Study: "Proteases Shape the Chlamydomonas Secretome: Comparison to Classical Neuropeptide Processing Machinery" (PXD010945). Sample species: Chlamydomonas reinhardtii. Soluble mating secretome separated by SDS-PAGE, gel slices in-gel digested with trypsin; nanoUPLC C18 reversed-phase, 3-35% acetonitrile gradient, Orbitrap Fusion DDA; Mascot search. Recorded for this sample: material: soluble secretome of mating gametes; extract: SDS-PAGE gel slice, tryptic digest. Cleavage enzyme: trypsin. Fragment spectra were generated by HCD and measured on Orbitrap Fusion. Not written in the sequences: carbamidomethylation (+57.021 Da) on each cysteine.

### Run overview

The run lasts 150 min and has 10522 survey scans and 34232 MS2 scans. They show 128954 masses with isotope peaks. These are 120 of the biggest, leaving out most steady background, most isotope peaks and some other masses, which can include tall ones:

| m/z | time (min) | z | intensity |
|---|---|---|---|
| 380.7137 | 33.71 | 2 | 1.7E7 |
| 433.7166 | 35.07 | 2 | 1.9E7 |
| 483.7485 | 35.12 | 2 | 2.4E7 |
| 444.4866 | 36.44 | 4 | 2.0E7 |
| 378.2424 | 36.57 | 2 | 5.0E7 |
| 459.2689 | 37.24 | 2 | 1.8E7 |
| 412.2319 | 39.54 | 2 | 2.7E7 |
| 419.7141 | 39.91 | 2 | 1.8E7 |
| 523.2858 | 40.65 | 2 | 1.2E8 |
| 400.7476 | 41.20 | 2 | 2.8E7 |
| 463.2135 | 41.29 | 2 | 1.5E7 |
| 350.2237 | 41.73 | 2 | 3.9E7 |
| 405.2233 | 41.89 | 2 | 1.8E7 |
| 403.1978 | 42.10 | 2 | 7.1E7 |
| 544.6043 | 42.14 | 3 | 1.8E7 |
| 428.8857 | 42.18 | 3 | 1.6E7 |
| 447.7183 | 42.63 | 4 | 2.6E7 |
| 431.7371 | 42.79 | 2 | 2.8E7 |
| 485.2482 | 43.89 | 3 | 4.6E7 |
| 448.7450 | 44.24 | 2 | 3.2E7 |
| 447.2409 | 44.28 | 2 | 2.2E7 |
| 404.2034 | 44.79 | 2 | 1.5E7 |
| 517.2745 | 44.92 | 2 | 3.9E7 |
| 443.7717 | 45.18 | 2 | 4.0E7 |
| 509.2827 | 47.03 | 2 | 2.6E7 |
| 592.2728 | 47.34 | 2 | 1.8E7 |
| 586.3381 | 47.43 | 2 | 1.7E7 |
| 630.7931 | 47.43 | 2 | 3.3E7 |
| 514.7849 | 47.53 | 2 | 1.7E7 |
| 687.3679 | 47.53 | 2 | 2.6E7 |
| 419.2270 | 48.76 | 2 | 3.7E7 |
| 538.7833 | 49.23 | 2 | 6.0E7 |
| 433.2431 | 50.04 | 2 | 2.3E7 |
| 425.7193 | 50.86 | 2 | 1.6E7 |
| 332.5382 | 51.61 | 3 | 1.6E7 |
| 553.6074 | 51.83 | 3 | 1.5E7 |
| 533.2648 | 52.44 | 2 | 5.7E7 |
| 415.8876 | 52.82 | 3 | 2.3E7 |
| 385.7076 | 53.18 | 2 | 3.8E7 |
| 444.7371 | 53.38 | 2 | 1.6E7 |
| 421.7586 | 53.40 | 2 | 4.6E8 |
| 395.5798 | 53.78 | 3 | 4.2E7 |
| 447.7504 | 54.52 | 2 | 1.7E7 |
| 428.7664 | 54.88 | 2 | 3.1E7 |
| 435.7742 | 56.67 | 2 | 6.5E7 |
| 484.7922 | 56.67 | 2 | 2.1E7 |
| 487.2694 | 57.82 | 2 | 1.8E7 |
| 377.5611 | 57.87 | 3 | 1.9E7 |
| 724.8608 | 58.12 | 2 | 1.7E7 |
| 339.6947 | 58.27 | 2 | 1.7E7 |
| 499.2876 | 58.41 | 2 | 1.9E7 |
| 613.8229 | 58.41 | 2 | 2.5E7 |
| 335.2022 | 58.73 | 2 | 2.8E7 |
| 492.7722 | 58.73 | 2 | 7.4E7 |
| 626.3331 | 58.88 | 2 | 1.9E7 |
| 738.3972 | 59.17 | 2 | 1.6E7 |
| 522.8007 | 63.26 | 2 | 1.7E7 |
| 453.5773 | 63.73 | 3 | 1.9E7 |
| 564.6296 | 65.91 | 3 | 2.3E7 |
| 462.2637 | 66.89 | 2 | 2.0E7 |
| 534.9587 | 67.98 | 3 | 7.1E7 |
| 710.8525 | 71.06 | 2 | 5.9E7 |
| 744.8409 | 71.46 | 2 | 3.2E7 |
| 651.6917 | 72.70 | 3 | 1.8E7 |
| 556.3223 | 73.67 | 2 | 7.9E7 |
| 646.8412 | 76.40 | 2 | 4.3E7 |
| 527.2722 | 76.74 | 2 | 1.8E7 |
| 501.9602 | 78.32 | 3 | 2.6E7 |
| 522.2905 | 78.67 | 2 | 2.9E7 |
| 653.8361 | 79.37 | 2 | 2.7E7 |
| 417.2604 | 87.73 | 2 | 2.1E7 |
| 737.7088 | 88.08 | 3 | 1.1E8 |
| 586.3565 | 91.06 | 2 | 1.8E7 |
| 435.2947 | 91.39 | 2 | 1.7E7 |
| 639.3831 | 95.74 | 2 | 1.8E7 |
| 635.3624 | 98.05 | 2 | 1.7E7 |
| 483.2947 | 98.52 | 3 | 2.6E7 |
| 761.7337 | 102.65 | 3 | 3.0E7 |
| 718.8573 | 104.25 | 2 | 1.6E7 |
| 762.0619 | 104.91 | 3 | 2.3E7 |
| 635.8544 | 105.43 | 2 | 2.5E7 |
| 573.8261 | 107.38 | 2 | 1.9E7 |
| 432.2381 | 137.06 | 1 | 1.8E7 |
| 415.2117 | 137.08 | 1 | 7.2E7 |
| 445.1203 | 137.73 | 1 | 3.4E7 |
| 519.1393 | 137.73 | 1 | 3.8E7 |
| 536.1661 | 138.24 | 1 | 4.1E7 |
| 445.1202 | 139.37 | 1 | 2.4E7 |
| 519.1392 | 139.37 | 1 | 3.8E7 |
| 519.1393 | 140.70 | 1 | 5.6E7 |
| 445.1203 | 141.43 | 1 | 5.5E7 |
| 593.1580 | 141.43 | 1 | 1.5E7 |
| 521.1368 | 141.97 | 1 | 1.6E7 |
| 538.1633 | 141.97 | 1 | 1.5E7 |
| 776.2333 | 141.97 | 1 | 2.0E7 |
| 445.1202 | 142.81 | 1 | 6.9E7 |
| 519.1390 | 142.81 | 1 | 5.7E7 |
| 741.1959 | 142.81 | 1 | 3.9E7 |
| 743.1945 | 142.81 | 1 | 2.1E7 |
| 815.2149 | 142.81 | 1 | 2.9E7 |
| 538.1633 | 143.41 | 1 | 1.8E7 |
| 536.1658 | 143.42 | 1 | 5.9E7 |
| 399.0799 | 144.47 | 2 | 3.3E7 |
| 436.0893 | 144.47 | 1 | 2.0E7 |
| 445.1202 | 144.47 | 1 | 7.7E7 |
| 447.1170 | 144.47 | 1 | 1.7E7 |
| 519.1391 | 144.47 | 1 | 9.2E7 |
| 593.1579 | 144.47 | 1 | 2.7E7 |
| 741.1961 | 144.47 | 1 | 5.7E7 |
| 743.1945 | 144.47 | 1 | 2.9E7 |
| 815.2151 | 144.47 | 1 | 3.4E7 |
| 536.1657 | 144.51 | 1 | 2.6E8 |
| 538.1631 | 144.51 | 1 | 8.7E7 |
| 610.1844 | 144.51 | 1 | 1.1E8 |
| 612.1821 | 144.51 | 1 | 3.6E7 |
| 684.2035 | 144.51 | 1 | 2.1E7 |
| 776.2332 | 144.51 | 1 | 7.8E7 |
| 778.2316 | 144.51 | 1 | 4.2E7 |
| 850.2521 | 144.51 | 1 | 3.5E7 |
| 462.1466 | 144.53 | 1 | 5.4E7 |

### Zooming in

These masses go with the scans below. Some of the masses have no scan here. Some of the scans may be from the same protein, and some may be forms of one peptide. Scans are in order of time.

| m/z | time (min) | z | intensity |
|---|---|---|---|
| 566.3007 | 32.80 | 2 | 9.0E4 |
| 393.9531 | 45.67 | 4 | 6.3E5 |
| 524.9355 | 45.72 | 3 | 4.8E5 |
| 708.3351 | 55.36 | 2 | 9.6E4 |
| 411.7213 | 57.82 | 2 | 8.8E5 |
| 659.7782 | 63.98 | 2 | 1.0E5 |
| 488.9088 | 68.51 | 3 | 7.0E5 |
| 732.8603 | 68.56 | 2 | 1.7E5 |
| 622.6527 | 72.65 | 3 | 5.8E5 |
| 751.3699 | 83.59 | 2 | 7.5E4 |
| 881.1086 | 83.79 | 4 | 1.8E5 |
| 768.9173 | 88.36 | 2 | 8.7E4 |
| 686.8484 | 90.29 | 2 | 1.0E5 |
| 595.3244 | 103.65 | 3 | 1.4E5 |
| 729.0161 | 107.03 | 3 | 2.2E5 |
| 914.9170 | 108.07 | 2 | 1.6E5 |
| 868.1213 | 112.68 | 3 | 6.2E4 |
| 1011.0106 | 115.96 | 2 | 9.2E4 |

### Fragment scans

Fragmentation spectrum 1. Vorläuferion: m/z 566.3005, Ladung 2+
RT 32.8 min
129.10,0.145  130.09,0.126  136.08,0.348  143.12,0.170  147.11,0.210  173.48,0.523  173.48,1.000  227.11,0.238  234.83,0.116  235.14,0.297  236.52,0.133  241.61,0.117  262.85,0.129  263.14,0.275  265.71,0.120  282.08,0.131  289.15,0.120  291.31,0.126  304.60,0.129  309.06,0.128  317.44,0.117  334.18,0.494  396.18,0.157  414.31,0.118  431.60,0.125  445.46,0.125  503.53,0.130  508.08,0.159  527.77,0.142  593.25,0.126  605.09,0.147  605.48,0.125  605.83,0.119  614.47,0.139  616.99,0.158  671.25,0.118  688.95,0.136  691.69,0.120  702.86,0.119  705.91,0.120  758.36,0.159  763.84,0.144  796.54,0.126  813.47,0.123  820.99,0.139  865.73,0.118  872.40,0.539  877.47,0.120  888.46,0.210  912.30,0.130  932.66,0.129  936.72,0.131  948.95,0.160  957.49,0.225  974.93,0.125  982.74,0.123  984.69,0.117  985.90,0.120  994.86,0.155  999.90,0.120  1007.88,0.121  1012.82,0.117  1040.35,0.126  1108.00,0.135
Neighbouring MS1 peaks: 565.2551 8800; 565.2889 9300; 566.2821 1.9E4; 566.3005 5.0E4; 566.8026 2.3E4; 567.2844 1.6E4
Best match: SRPSIGCNIK, probability 75%
From: Thioredoxin domain-containing protein (CHLRE_17g715500v5, A8JDA2), if the peptide is right
Ion assignments: b(8)+ (872.40); b(2)-NH3+ (227.11); y(8)+ (888.46); y(1)+ (147.11); b(7)+ (758.36); y(1)-H2O+ (129.10); y(1)-NH3+ (130.09)

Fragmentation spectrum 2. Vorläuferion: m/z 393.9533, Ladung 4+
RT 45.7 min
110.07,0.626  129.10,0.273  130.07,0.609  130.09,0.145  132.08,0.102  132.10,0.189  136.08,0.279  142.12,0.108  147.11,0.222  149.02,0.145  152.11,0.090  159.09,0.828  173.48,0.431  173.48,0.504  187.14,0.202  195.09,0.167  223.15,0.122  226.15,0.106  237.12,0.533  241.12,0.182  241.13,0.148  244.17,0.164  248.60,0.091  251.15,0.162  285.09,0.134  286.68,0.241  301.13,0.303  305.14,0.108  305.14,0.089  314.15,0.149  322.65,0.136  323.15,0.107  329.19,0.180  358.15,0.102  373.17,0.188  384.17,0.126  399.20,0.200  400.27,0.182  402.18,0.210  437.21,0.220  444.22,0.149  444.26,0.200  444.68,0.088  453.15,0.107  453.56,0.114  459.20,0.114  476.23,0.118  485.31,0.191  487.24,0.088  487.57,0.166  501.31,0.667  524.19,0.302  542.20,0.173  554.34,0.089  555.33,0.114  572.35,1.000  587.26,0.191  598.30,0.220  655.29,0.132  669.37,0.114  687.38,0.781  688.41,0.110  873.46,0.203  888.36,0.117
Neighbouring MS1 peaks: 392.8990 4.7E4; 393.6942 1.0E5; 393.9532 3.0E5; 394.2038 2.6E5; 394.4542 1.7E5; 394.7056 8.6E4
Best match: LTYHGQWDATRPK, probability 99%
From: Thioredoxin domain-containing protein (CHLRE_17g715500v5, A8JDA2)
Ion assignments: y(5)+ (572.35); imm. W (159.09); y(6)+ (687.38); y(4)+ (501.31); imm. H (110.07); int. YH (301.13); imm. Y (136.08); y(1)-H2O+ (129.10); y(5)++ (286.68); y(1)+ (147.11); y(10)++ (598.30); int. TYH (402.18); y(7)+ (873.46); a(2)+ (187.14); y(10)+++ (399.20); y(3)+ (400.27); int. ATR (329.19); int. HG (195.09); y(2)+ (244.17); int. DATR (444.22); y(1)-NH3+ (130.09); int. TYH-H2O (384.17); y(5)-NH3+ (555.33); y(6)-H2O+ (669.37); int. TYHG (459.20); y(11)+++ (453.56); int. HGQ (323.15); y(2)-H2O+ (226.15); int. YHG (358.15); y(5)-H2O+ (554.34); y(12)+++ (487.24)

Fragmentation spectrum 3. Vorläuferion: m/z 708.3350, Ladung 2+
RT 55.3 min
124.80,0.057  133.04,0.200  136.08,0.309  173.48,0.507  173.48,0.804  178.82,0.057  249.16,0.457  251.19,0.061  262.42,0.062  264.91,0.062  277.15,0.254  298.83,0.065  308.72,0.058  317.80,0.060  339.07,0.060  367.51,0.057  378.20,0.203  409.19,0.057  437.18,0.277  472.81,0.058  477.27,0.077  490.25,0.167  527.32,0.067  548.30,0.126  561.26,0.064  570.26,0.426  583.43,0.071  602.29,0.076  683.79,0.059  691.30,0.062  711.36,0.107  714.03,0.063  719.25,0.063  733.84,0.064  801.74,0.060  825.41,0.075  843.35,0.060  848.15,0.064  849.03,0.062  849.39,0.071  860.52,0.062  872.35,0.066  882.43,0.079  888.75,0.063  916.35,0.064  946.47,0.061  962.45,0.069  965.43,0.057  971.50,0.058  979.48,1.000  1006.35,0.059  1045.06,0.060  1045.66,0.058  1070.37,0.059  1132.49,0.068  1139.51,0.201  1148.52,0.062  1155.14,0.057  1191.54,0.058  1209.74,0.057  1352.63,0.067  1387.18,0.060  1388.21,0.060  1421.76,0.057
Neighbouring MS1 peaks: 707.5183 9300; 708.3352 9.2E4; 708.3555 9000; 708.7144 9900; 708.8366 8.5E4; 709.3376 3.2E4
Best match: YICISYEAPSGR, probability 60%
From: Methyltransferase domain-containing protein (CHLRE_10g440650v5, A0A2K3DAH6), if the peptide is right
Ion assignments: y(9)+ (979.48); a(2)+ (249.16); y(10)++ (570.26); imm. Y (136.08); b(3)+ (437.18); b(2)+ (277.15); y(10)+ (1139.51); imm. C(cam) (133.04); y(9)++ (490.25); y(9)-NH3+ (962.45); y(10)-H2O++ (561.26); a(3)+ (409.19)

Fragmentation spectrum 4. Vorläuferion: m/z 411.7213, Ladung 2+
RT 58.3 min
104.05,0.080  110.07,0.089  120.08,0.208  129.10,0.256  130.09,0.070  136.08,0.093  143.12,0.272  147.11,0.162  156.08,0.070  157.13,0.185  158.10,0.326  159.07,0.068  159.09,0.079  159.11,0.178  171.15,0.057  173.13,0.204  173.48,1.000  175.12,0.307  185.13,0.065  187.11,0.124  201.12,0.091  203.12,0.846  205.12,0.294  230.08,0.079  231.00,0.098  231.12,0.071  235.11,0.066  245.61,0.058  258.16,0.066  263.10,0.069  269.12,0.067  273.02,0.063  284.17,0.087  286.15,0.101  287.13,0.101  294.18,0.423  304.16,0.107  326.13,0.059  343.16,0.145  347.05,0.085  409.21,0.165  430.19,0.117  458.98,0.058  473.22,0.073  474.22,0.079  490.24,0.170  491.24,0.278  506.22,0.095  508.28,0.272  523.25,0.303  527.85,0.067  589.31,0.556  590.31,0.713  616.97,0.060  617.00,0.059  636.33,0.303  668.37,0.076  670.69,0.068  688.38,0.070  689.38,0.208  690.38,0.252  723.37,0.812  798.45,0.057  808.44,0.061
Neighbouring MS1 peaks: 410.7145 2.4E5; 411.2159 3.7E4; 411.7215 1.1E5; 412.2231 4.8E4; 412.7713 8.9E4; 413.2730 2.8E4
Best match: VSINDFK, probability 99%
From: Thioredoxin domain-containing protein (CHLRE_17g715500v5, A8JDA2)
Ion assignments: y(6)+ (723.37); y(2)+ (294.18); y(4)+ (523.25); y(5)+ (636.33); y(1)-H2O+ (129.10); imm. F (120.08); a(2)+ (159.11); y(3)+ (409.21); y(1)+ (147.11); int. IND (343.16); b(2)+ (187.11); int. SIND (430.19); y(4)-NH3+ (506.22); y(1)-NH3+ (130.09)

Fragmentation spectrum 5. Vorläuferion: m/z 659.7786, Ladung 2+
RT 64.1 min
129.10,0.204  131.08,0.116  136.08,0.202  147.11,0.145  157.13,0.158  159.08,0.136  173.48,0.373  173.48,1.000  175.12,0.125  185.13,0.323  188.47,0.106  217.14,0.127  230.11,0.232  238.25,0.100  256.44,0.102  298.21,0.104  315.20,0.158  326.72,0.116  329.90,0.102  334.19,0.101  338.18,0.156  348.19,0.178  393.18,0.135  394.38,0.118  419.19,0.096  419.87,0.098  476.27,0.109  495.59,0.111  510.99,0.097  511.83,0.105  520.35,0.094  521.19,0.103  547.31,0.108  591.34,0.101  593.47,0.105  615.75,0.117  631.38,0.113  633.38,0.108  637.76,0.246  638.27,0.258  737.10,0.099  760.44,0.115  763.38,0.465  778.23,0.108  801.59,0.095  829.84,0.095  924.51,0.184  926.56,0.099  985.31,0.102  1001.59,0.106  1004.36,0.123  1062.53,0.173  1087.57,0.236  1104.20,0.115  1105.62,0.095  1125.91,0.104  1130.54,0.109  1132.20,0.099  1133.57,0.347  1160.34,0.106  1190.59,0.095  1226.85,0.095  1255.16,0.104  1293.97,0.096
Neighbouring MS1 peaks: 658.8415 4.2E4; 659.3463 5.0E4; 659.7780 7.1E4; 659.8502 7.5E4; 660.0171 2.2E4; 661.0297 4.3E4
Best match: unassigned
Some peaks fit a peptide that may have been co-isolated: LAAGELSEAELSK (2+, m/z 659.35): y(1)+ (147.11); b(2)+ (185.13); y(4)+ (476.27); y(5)+ (547.31); y(7)+ (763.38); y(10)+ (1062.53); y(11)+ (1133.57)

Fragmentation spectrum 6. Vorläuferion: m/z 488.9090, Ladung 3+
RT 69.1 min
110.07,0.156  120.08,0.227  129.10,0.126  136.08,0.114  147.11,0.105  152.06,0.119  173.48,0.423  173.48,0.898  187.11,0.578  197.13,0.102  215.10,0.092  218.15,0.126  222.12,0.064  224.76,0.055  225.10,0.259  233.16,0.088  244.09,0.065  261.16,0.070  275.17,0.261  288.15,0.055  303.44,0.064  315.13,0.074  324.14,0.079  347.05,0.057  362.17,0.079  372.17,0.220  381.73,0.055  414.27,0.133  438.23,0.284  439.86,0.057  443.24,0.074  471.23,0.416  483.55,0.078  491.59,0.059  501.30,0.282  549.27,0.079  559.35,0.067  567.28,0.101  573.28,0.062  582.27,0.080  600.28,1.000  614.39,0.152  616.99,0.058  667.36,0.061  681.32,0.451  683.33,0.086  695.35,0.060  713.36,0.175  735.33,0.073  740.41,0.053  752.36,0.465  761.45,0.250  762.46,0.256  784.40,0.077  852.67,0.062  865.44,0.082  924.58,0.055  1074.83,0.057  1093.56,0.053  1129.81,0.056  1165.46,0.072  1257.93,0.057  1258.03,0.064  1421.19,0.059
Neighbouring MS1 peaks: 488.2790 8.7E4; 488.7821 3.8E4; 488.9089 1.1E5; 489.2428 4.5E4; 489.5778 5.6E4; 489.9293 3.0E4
Best match: HSFVEIANEYGAK, probability 99%
From: Thioredoxin domain-containing protein (CHLRE_17g715500v5, A8JDA2)
Ion assignments: b(5)+ (600.28); y(7)+ (752.36); y(6)+ (681.32); b(4)+ (471.23); y(4)+ (438.23); y(3)+ (275.17); b(2)+ (225.10); imm. F (120.08); b(3)+ (372.17); b(6)+ (713.36); imm. H (110.07); y(1)-H2O+ (129.10); y(2)+ (218.15); imm. Y (136.08); y(1)+ (147.11); y(5)+ (567.28); y(8)+ (865.44); b(5)-H2O+ (582.27); y(5)-H2O+ (549.27); b(7)+ (784.40); a(4)+ (443.24); int. ANE (315.13); y(7)-NH3+ (735.33); int. NE (244.09); b(6)-H2O+ (695.35); y(10)+ (1093.56)

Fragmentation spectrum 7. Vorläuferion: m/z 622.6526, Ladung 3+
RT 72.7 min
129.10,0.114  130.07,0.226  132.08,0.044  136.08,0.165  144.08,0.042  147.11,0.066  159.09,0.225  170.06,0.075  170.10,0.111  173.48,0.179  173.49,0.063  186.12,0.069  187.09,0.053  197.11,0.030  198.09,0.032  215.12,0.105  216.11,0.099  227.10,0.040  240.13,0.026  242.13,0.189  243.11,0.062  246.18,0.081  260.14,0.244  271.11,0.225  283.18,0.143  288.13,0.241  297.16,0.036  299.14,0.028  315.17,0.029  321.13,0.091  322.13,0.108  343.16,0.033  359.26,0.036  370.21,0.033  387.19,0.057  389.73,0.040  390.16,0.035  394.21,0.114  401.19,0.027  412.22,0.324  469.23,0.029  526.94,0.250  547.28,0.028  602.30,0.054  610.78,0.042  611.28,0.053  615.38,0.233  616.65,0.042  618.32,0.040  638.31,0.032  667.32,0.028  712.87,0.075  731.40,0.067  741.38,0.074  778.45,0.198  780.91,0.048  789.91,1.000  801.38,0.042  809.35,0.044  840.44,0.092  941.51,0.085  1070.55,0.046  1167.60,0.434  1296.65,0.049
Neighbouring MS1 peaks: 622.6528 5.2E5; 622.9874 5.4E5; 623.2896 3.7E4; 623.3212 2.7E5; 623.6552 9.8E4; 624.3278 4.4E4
Best match: WTPGKEPEYYGAQIVK, probability 99%
From: Thioredoxin domain-containing protein (CHLRE_17g715500v5, A8JDA2)
Ion assignments: y(14)++ (789.91); y(10)+ (1167.60); int. PGKE (412.22); y(14)+++ (526.94); a(2)+ (260.14); b(2)+ (288.13); y(6)+ (615.38); imm. W (159.09); y(7)+ (778.45); imm. Y (136.08); int. PGK (283.18); y(1)-H2O+ (129.10); y(15)++ (840.44); y(8)+ (941.51); y(2)+ (246.18); y(12)++ (712.87); y(13)++ (741.38); int. GK (186.12); y(1)+ (147.11); y(11)+ (1296.65); y(14)-H2O++ (780.91); y(9)+ (1070.55); parent-H2O+++ (616.65); int. EP (227.10); y(7)++ (389.73); int. GKE-H2O (297.16); y(3)+ (359.26); int. PEY (390.16); int. GAQI (370.21); int. PGKEPE (638.31); int. GKE (315.17)

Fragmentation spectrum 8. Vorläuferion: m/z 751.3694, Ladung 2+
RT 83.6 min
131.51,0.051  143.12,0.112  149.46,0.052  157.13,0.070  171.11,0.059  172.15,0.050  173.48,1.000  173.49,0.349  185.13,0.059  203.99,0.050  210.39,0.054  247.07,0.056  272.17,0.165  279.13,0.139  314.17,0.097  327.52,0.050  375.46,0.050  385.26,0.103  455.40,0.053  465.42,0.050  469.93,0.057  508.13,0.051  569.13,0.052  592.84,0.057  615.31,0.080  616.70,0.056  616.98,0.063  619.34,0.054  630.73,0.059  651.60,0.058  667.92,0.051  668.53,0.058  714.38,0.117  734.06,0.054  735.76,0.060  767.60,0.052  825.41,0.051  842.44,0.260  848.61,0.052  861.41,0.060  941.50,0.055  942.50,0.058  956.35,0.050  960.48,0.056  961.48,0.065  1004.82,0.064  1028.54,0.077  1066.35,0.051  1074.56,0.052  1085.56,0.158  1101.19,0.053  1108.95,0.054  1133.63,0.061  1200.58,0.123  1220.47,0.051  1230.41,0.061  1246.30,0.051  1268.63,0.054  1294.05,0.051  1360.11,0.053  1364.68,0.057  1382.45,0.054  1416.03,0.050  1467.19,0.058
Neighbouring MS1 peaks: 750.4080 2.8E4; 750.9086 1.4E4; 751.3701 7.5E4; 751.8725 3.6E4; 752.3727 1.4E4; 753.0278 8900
Best match: GLMDGSVQVDDIPR, probability 99%
From: Carboxypeptidase (CHLRE_17g734900v5, A0A2K3CRC1)
Ion assignments: y(7)+ (842.44); y(2)+ (272.17); y(10)+ (1085.56); y(11)+ (1200.58); y(6)+ (714.38); a(2)+ (143.12); y(3)+ (385.26); y(5)+ (615.31); y(9)+ (1028.54); b(2)+ (171.11); y(8)+ M+1 (942.50); y(8)+ (941.50); y(7)-NH3+ (825.41)

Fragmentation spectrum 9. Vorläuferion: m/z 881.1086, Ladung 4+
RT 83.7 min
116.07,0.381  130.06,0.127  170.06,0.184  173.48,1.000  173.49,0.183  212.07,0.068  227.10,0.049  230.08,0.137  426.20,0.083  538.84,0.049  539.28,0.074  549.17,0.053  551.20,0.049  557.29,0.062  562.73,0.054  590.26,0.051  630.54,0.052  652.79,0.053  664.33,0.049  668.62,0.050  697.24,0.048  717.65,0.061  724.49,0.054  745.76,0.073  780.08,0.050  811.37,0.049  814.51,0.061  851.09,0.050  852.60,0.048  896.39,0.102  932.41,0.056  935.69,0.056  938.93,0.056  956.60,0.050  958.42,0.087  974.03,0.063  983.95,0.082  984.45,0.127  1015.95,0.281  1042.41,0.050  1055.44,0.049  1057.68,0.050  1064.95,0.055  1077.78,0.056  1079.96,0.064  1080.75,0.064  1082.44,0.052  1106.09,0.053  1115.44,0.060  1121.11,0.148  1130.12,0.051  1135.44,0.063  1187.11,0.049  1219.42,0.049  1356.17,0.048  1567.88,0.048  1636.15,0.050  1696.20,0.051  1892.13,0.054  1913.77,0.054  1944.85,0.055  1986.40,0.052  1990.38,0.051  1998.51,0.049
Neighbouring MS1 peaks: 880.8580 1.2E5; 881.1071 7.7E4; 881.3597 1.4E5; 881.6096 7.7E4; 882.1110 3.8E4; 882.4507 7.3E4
Best match: unidentified

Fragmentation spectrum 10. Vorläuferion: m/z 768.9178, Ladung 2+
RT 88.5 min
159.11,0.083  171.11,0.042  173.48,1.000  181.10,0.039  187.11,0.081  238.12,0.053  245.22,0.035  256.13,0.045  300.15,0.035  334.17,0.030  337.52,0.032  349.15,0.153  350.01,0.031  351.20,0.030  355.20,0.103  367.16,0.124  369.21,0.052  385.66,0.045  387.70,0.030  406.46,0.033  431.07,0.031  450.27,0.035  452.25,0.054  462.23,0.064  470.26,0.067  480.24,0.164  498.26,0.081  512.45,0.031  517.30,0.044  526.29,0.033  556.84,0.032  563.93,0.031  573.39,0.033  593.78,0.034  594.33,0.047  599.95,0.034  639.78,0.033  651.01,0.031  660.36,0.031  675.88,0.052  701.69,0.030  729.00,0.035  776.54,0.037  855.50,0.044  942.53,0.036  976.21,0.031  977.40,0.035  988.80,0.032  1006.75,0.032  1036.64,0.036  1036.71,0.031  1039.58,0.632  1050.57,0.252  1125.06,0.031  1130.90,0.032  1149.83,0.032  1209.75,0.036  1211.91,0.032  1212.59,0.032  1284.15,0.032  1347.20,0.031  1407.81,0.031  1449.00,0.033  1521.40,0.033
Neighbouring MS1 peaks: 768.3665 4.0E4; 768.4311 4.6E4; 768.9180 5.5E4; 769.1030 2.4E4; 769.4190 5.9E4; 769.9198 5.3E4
Best match: unknown

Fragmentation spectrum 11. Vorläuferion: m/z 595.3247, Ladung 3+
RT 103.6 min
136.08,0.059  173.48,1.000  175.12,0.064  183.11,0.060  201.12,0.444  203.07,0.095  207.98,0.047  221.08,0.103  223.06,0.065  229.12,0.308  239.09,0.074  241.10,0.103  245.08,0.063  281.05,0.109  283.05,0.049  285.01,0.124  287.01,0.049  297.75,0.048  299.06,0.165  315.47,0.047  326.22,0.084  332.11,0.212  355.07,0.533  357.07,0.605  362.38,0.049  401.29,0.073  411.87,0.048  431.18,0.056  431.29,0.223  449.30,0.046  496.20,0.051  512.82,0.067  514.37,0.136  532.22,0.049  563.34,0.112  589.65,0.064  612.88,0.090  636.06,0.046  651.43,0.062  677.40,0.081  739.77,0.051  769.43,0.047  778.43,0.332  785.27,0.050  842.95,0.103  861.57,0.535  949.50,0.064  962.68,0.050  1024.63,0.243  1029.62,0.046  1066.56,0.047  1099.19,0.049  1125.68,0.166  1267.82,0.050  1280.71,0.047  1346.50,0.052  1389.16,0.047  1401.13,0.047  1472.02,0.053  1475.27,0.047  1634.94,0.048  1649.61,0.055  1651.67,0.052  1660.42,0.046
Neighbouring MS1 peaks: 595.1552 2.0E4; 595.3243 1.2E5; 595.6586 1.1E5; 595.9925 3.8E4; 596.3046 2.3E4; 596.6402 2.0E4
Best match: VESDEVTYPLHIILR, probability 99%
From: Carboxypeptidase (CHLRE_17g734900v5, A0A2K3CRC1)
Ion assignments: y(7)+ (861.57); a(2)+ (201.12); y(13)++ (778.43); b(2)+ (229.12); y(8)+ (1024.63); y(7)++ (431.29); int. ESD (332.11); y(9)+ (1125.68); y(4)+ (514.37); y(9)++ (563.34); y(14)++ (842.95); int. SD (203.07); y(10)++ (612.88); y(5)++ (326.22); y(11)++ (677.40); y(3)+ (401.29); y(8)++ (512.82); y(1)+ (175.12); int. DE (245.08); y(5)+ (651.43); imm. Y (136.08); b(4)+ (431.18); y(13)-H2O++ (769.43)

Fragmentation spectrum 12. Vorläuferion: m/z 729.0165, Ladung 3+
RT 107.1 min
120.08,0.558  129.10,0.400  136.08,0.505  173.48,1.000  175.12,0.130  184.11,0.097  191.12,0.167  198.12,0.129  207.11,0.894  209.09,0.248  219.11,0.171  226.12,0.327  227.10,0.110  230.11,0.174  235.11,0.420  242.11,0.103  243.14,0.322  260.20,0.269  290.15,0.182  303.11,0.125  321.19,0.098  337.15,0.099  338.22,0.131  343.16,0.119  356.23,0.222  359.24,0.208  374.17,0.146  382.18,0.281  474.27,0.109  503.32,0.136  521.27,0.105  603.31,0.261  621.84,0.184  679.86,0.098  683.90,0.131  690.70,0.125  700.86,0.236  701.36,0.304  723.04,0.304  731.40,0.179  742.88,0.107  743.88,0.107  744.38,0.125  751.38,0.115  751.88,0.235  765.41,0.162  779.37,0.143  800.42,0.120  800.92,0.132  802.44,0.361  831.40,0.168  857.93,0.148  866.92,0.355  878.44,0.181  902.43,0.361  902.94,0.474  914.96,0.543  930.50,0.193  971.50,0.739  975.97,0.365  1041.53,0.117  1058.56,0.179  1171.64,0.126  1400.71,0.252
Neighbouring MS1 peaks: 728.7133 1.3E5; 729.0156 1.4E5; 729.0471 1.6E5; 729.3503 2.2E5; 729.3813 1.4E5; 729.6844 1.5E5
Best match: AYFAACTPEFYVFDKDLK, probability 99%
From: Thioredoxin domain-containing protein (CHLRE_17g715500v5, A8JDA2)
Ion assignments: a(2)+ (207.11); imm. F (120.08); imm. Y (136.08); y(15)++ M+1 (902.94); b(2)+ (235.11); y(1)-H2O+ (129.10); y(16)++ (975.97); y(15)++ (902.43); y(14)++ (866.92); y(11)++ M+1 (701.36); b(3)+ (382.18); y(2)+ (260.20); y(11)+ (1400.71); y(11)++ (700.86); int. FAA (290.15); y(13)++ (831.40); y(6)+ (765.41); int. PEF (374.17); y(4)+ (503.32); int. AAC (303.11); y(12)++ (751.38)
Looks chimeric with: NKLNDLEDALQQAKEDLAR (3+, m/z 728.71): y(1)+ (175.12); b(2)+ (243.14); b(3)+ (356.23); y(3)+ (359.24); y(4)+ (474.27); y(5)+ (603.31); y(6)+ (731.40); y(7)+ (802.44); y(8)+ (930.50); y(9)+ (1058.56); y(10)+ (1171.64)

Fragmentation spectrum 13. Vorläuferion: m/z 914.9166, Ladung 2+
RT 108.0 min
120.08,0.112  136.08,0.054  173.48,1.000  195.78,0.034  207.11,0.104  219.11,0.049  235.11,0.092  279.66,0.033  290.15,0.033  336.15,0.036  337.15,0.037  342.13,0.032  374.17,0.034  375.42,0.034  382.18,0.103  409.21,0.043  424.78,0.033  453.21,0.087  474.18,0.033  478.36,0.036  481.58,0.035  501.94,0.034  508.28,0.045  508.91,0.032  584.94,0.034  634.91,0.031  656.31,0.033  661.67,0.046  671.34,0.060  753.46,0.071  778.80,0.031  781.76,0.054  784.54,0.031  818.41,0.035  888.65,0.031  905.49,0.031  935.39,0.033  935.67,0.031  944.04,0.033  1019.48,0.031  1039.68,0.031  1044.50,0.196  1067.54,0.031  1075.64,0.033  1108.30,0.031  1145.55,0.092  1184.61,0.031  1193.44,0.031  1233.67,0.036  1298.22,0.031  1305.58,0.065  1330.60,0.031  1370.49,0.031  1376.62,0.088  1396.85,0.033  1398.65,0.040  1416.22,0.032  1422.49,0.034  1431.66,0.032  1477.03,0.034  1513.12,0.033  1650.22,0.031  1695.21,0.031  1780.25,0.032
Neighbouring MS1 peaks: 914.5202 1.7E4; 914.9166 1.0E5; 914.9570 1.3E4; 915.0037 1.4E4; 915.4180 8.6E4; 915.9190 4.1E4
Against scan 12, the neutral mass is about 356.21 Da lighter. The peaks in common include that scan's b(2)+ and b(3)+. Shifted by that mass: scan 12's y(6)+ to 409.21 (y(3)+ here), y(11)+ to 1044.50 (y(8)+ here).
Best match: AYFAACTPEFYVFDK, probability 99%
From: Thioredoxin domain-containing protein (CHLRE_17g715500v5, A8JDA2)
Ion assignments: y(8)+ (1044.50); imm. F (120.08); a(2)+ (207.11); b(3)+ (382.18); y(9)+ (1145.55); b(2)+ (235.11); y(11)+ (1376.62); b(4)+ (453.21); y(10)+ (1305.58); y(5)+ (671.34); imm. Y (136.08); y(4)+ (508.28); y(3)+ (409.21); y(6)+ (818.41); int. PEF (374.17); int. FAA (290.15)

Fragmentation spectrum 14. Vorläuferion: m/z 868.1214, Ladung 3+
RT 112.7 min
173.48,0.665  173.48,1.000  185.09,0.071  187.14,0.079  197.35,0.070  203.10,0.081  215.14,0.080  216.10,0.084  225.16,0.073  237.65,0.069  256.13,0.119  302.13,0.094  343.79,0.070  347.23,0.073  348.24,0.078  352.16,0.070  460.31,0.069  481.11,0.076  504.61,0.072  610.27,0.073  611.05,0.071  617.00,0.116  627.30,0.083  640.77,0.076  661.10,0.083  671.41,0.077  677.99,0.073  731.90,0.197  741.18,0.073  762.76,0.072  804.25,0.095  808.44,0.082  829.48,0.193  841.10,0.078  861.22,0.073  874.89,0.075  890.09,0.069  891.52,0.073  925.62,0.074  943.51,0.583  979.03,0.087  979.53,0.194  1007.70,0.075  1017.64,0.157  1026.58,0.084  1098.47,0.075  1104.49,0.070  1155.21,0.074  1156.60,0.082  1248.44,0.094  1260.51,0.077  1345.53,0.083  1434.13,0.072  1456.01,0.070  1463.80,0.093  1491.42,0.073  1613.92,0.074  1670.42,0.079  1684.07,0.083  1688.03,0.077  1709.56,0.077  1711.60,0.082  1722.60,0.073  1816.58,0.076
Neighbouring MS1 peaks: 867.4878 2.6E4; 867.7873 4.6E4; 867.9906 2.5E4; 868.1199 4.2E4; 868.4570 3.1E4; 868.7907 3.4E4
Best match: TESVDLAPGTPAPFFELPDVVSGKK with an M+1 precursor, probability 60%
From: Thioredoxin domain-containing protein (CHLRE_17g715500v5, A8JDA2), if the peptide is right
Ion assignments: y(18)++ (943.51); y(13)++ (731.90); y(19)++ M+1 (979.53); y(8)+ (829.48); y(19)++ (979.03); y(20)-H2O++ (1026.58); b(6)-H2O+ (627.30); a(2)+ (203.10)

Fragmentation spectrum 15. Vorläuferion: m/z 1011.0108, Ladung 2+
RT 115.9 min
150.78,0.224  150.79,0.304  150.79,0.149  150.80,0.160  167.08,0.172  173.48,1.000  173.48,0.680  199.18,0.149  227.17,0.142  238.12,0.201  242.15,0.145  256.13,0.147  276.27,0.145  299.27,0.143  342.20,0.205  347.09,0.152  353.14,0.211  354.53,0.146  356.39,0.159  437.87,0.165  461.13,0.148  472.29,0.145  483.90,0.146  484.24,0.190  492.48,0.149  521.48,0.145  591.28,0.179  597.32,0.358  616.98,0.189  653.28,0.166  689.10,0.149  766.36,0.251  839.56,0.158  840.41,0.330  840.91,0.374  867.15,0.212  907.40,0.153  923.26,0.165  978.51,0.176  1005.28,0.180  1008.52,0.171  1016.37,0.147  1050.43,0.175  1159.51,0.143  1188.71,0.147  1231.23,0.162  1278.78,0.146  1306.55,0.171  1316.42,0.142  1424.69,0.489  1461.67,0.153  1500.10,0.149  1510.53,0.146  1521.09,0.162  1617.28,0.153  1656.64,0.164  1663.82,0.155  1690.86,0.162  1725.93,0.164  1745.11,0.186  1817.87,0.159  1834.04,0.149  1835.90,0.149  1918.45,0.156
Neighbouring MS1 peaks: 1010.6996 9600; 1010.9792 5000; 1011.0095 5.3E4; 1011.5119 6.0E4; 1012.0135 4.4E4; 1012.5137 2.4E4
Best match: LIDPSAPAYDVLLDDFEK, probability 90%
From: Carboxypeptidase (CHLRE_17g734900v5, A0A2K3CRC1)
Ion assignments: y(12)+ (1424.69); y(15)++ M+1 (840.91); b(6)+ (597.32); y(15)++ (840.41); y(6)+ (766.36); b(3)+ (342.20); y(8)+ (978.51); y(5)+ (653.28); a(2)+ (199.18); b(2)+ (227.17)

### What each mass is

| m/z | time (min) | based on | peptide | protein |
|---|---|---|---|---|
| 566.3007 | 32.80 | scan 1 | SRPSIGCNIK (uncertain) | Thioredoxin domain-containing protein (A8JDA2), if the peptide is right |
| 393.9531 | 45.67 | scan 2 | LTYHGQWDATRPK | Thioredoxin domain-containing protein (A8JDA2) |
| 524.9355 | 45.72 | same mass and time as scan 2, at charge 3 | LTYHGQWDATRPK | Thioredoxin domain-containing protein (A8JDA2) |
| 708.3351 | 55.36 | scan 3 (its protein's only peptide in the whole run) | YICISYEAPSGR (uncertain) | Methyltransferase domain-containing protein (A0A2K3DAH6), if the peptide is right (rests on one peptide) |
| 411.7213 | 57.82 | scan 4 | VSINDFK | Thioredoxin domain-containing protein (A8JDA2) |
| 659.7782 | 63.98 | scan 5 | unassigned | - |
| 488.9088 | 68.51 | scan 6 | HSFVEIANEYGAK | Thioredoxin domain-containing protein (A8JDA2) |
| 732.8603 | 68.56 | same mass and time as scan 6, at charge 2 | HSFVEIANEYGAK | Thioredoxin domain-containing protein (A8JDA2) |
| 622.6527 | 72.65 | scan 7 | WTPGKEPEYYGAQIVK | Thioredoxin domain-containing protein (A8JDA2) |
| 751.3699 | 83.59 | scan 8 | GLMDGSVQVDDIPR | Carboxypeptidase (A0A2K3CRC1) |
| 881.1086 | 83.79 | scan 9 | unassigned | - |
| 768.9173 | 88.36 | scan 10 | unassigned | - |
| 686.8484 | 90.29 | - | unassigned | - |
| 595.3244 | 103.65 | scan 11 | VESDEVTYPLHIILR | Carboxypeptidase (A0A2K3CRC1) |
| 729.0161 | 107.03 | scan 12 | AYFAACTPEFYVFDKDLK | Thioredoxin domain-containing protein (A8JDA2) |
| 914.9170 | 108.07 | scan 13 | AYFAACTPEFYVFDK | Thioredoxin domain-containing protein (A8JDA2) |
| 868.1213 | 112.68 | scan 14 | TESVDLAPGTPAPFFELPDVVSGKK with an M+1 precursor (uncertain) | Thioredoxin domain-containing protein (A8JDA2), if the peptide is right |
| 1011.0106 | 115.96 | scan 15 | LIDPSAPAYDVLLDDFEK | Carboxypeptidase (A0A2K3CRC1) |

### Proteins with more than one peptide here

- Scans 2, 4, 6, 7, 12 and 13: 6 peptides of Thioredoxin domain-containing protein (CHLRE_17g715500v5, A8JDA2). These scans cover residues 61-67, 89-101, 148-178 and 216-231 of its 232 residues. Scans 1 and 14 may belong here too.
- Scans 8, 11 and 15: 3 peptides of Carboxypeptidase (CHLRE_17g734900v5, A0A2K3CRC1). These scans cover residues 174-191, 403-417 and 423-436 of its 556 residues.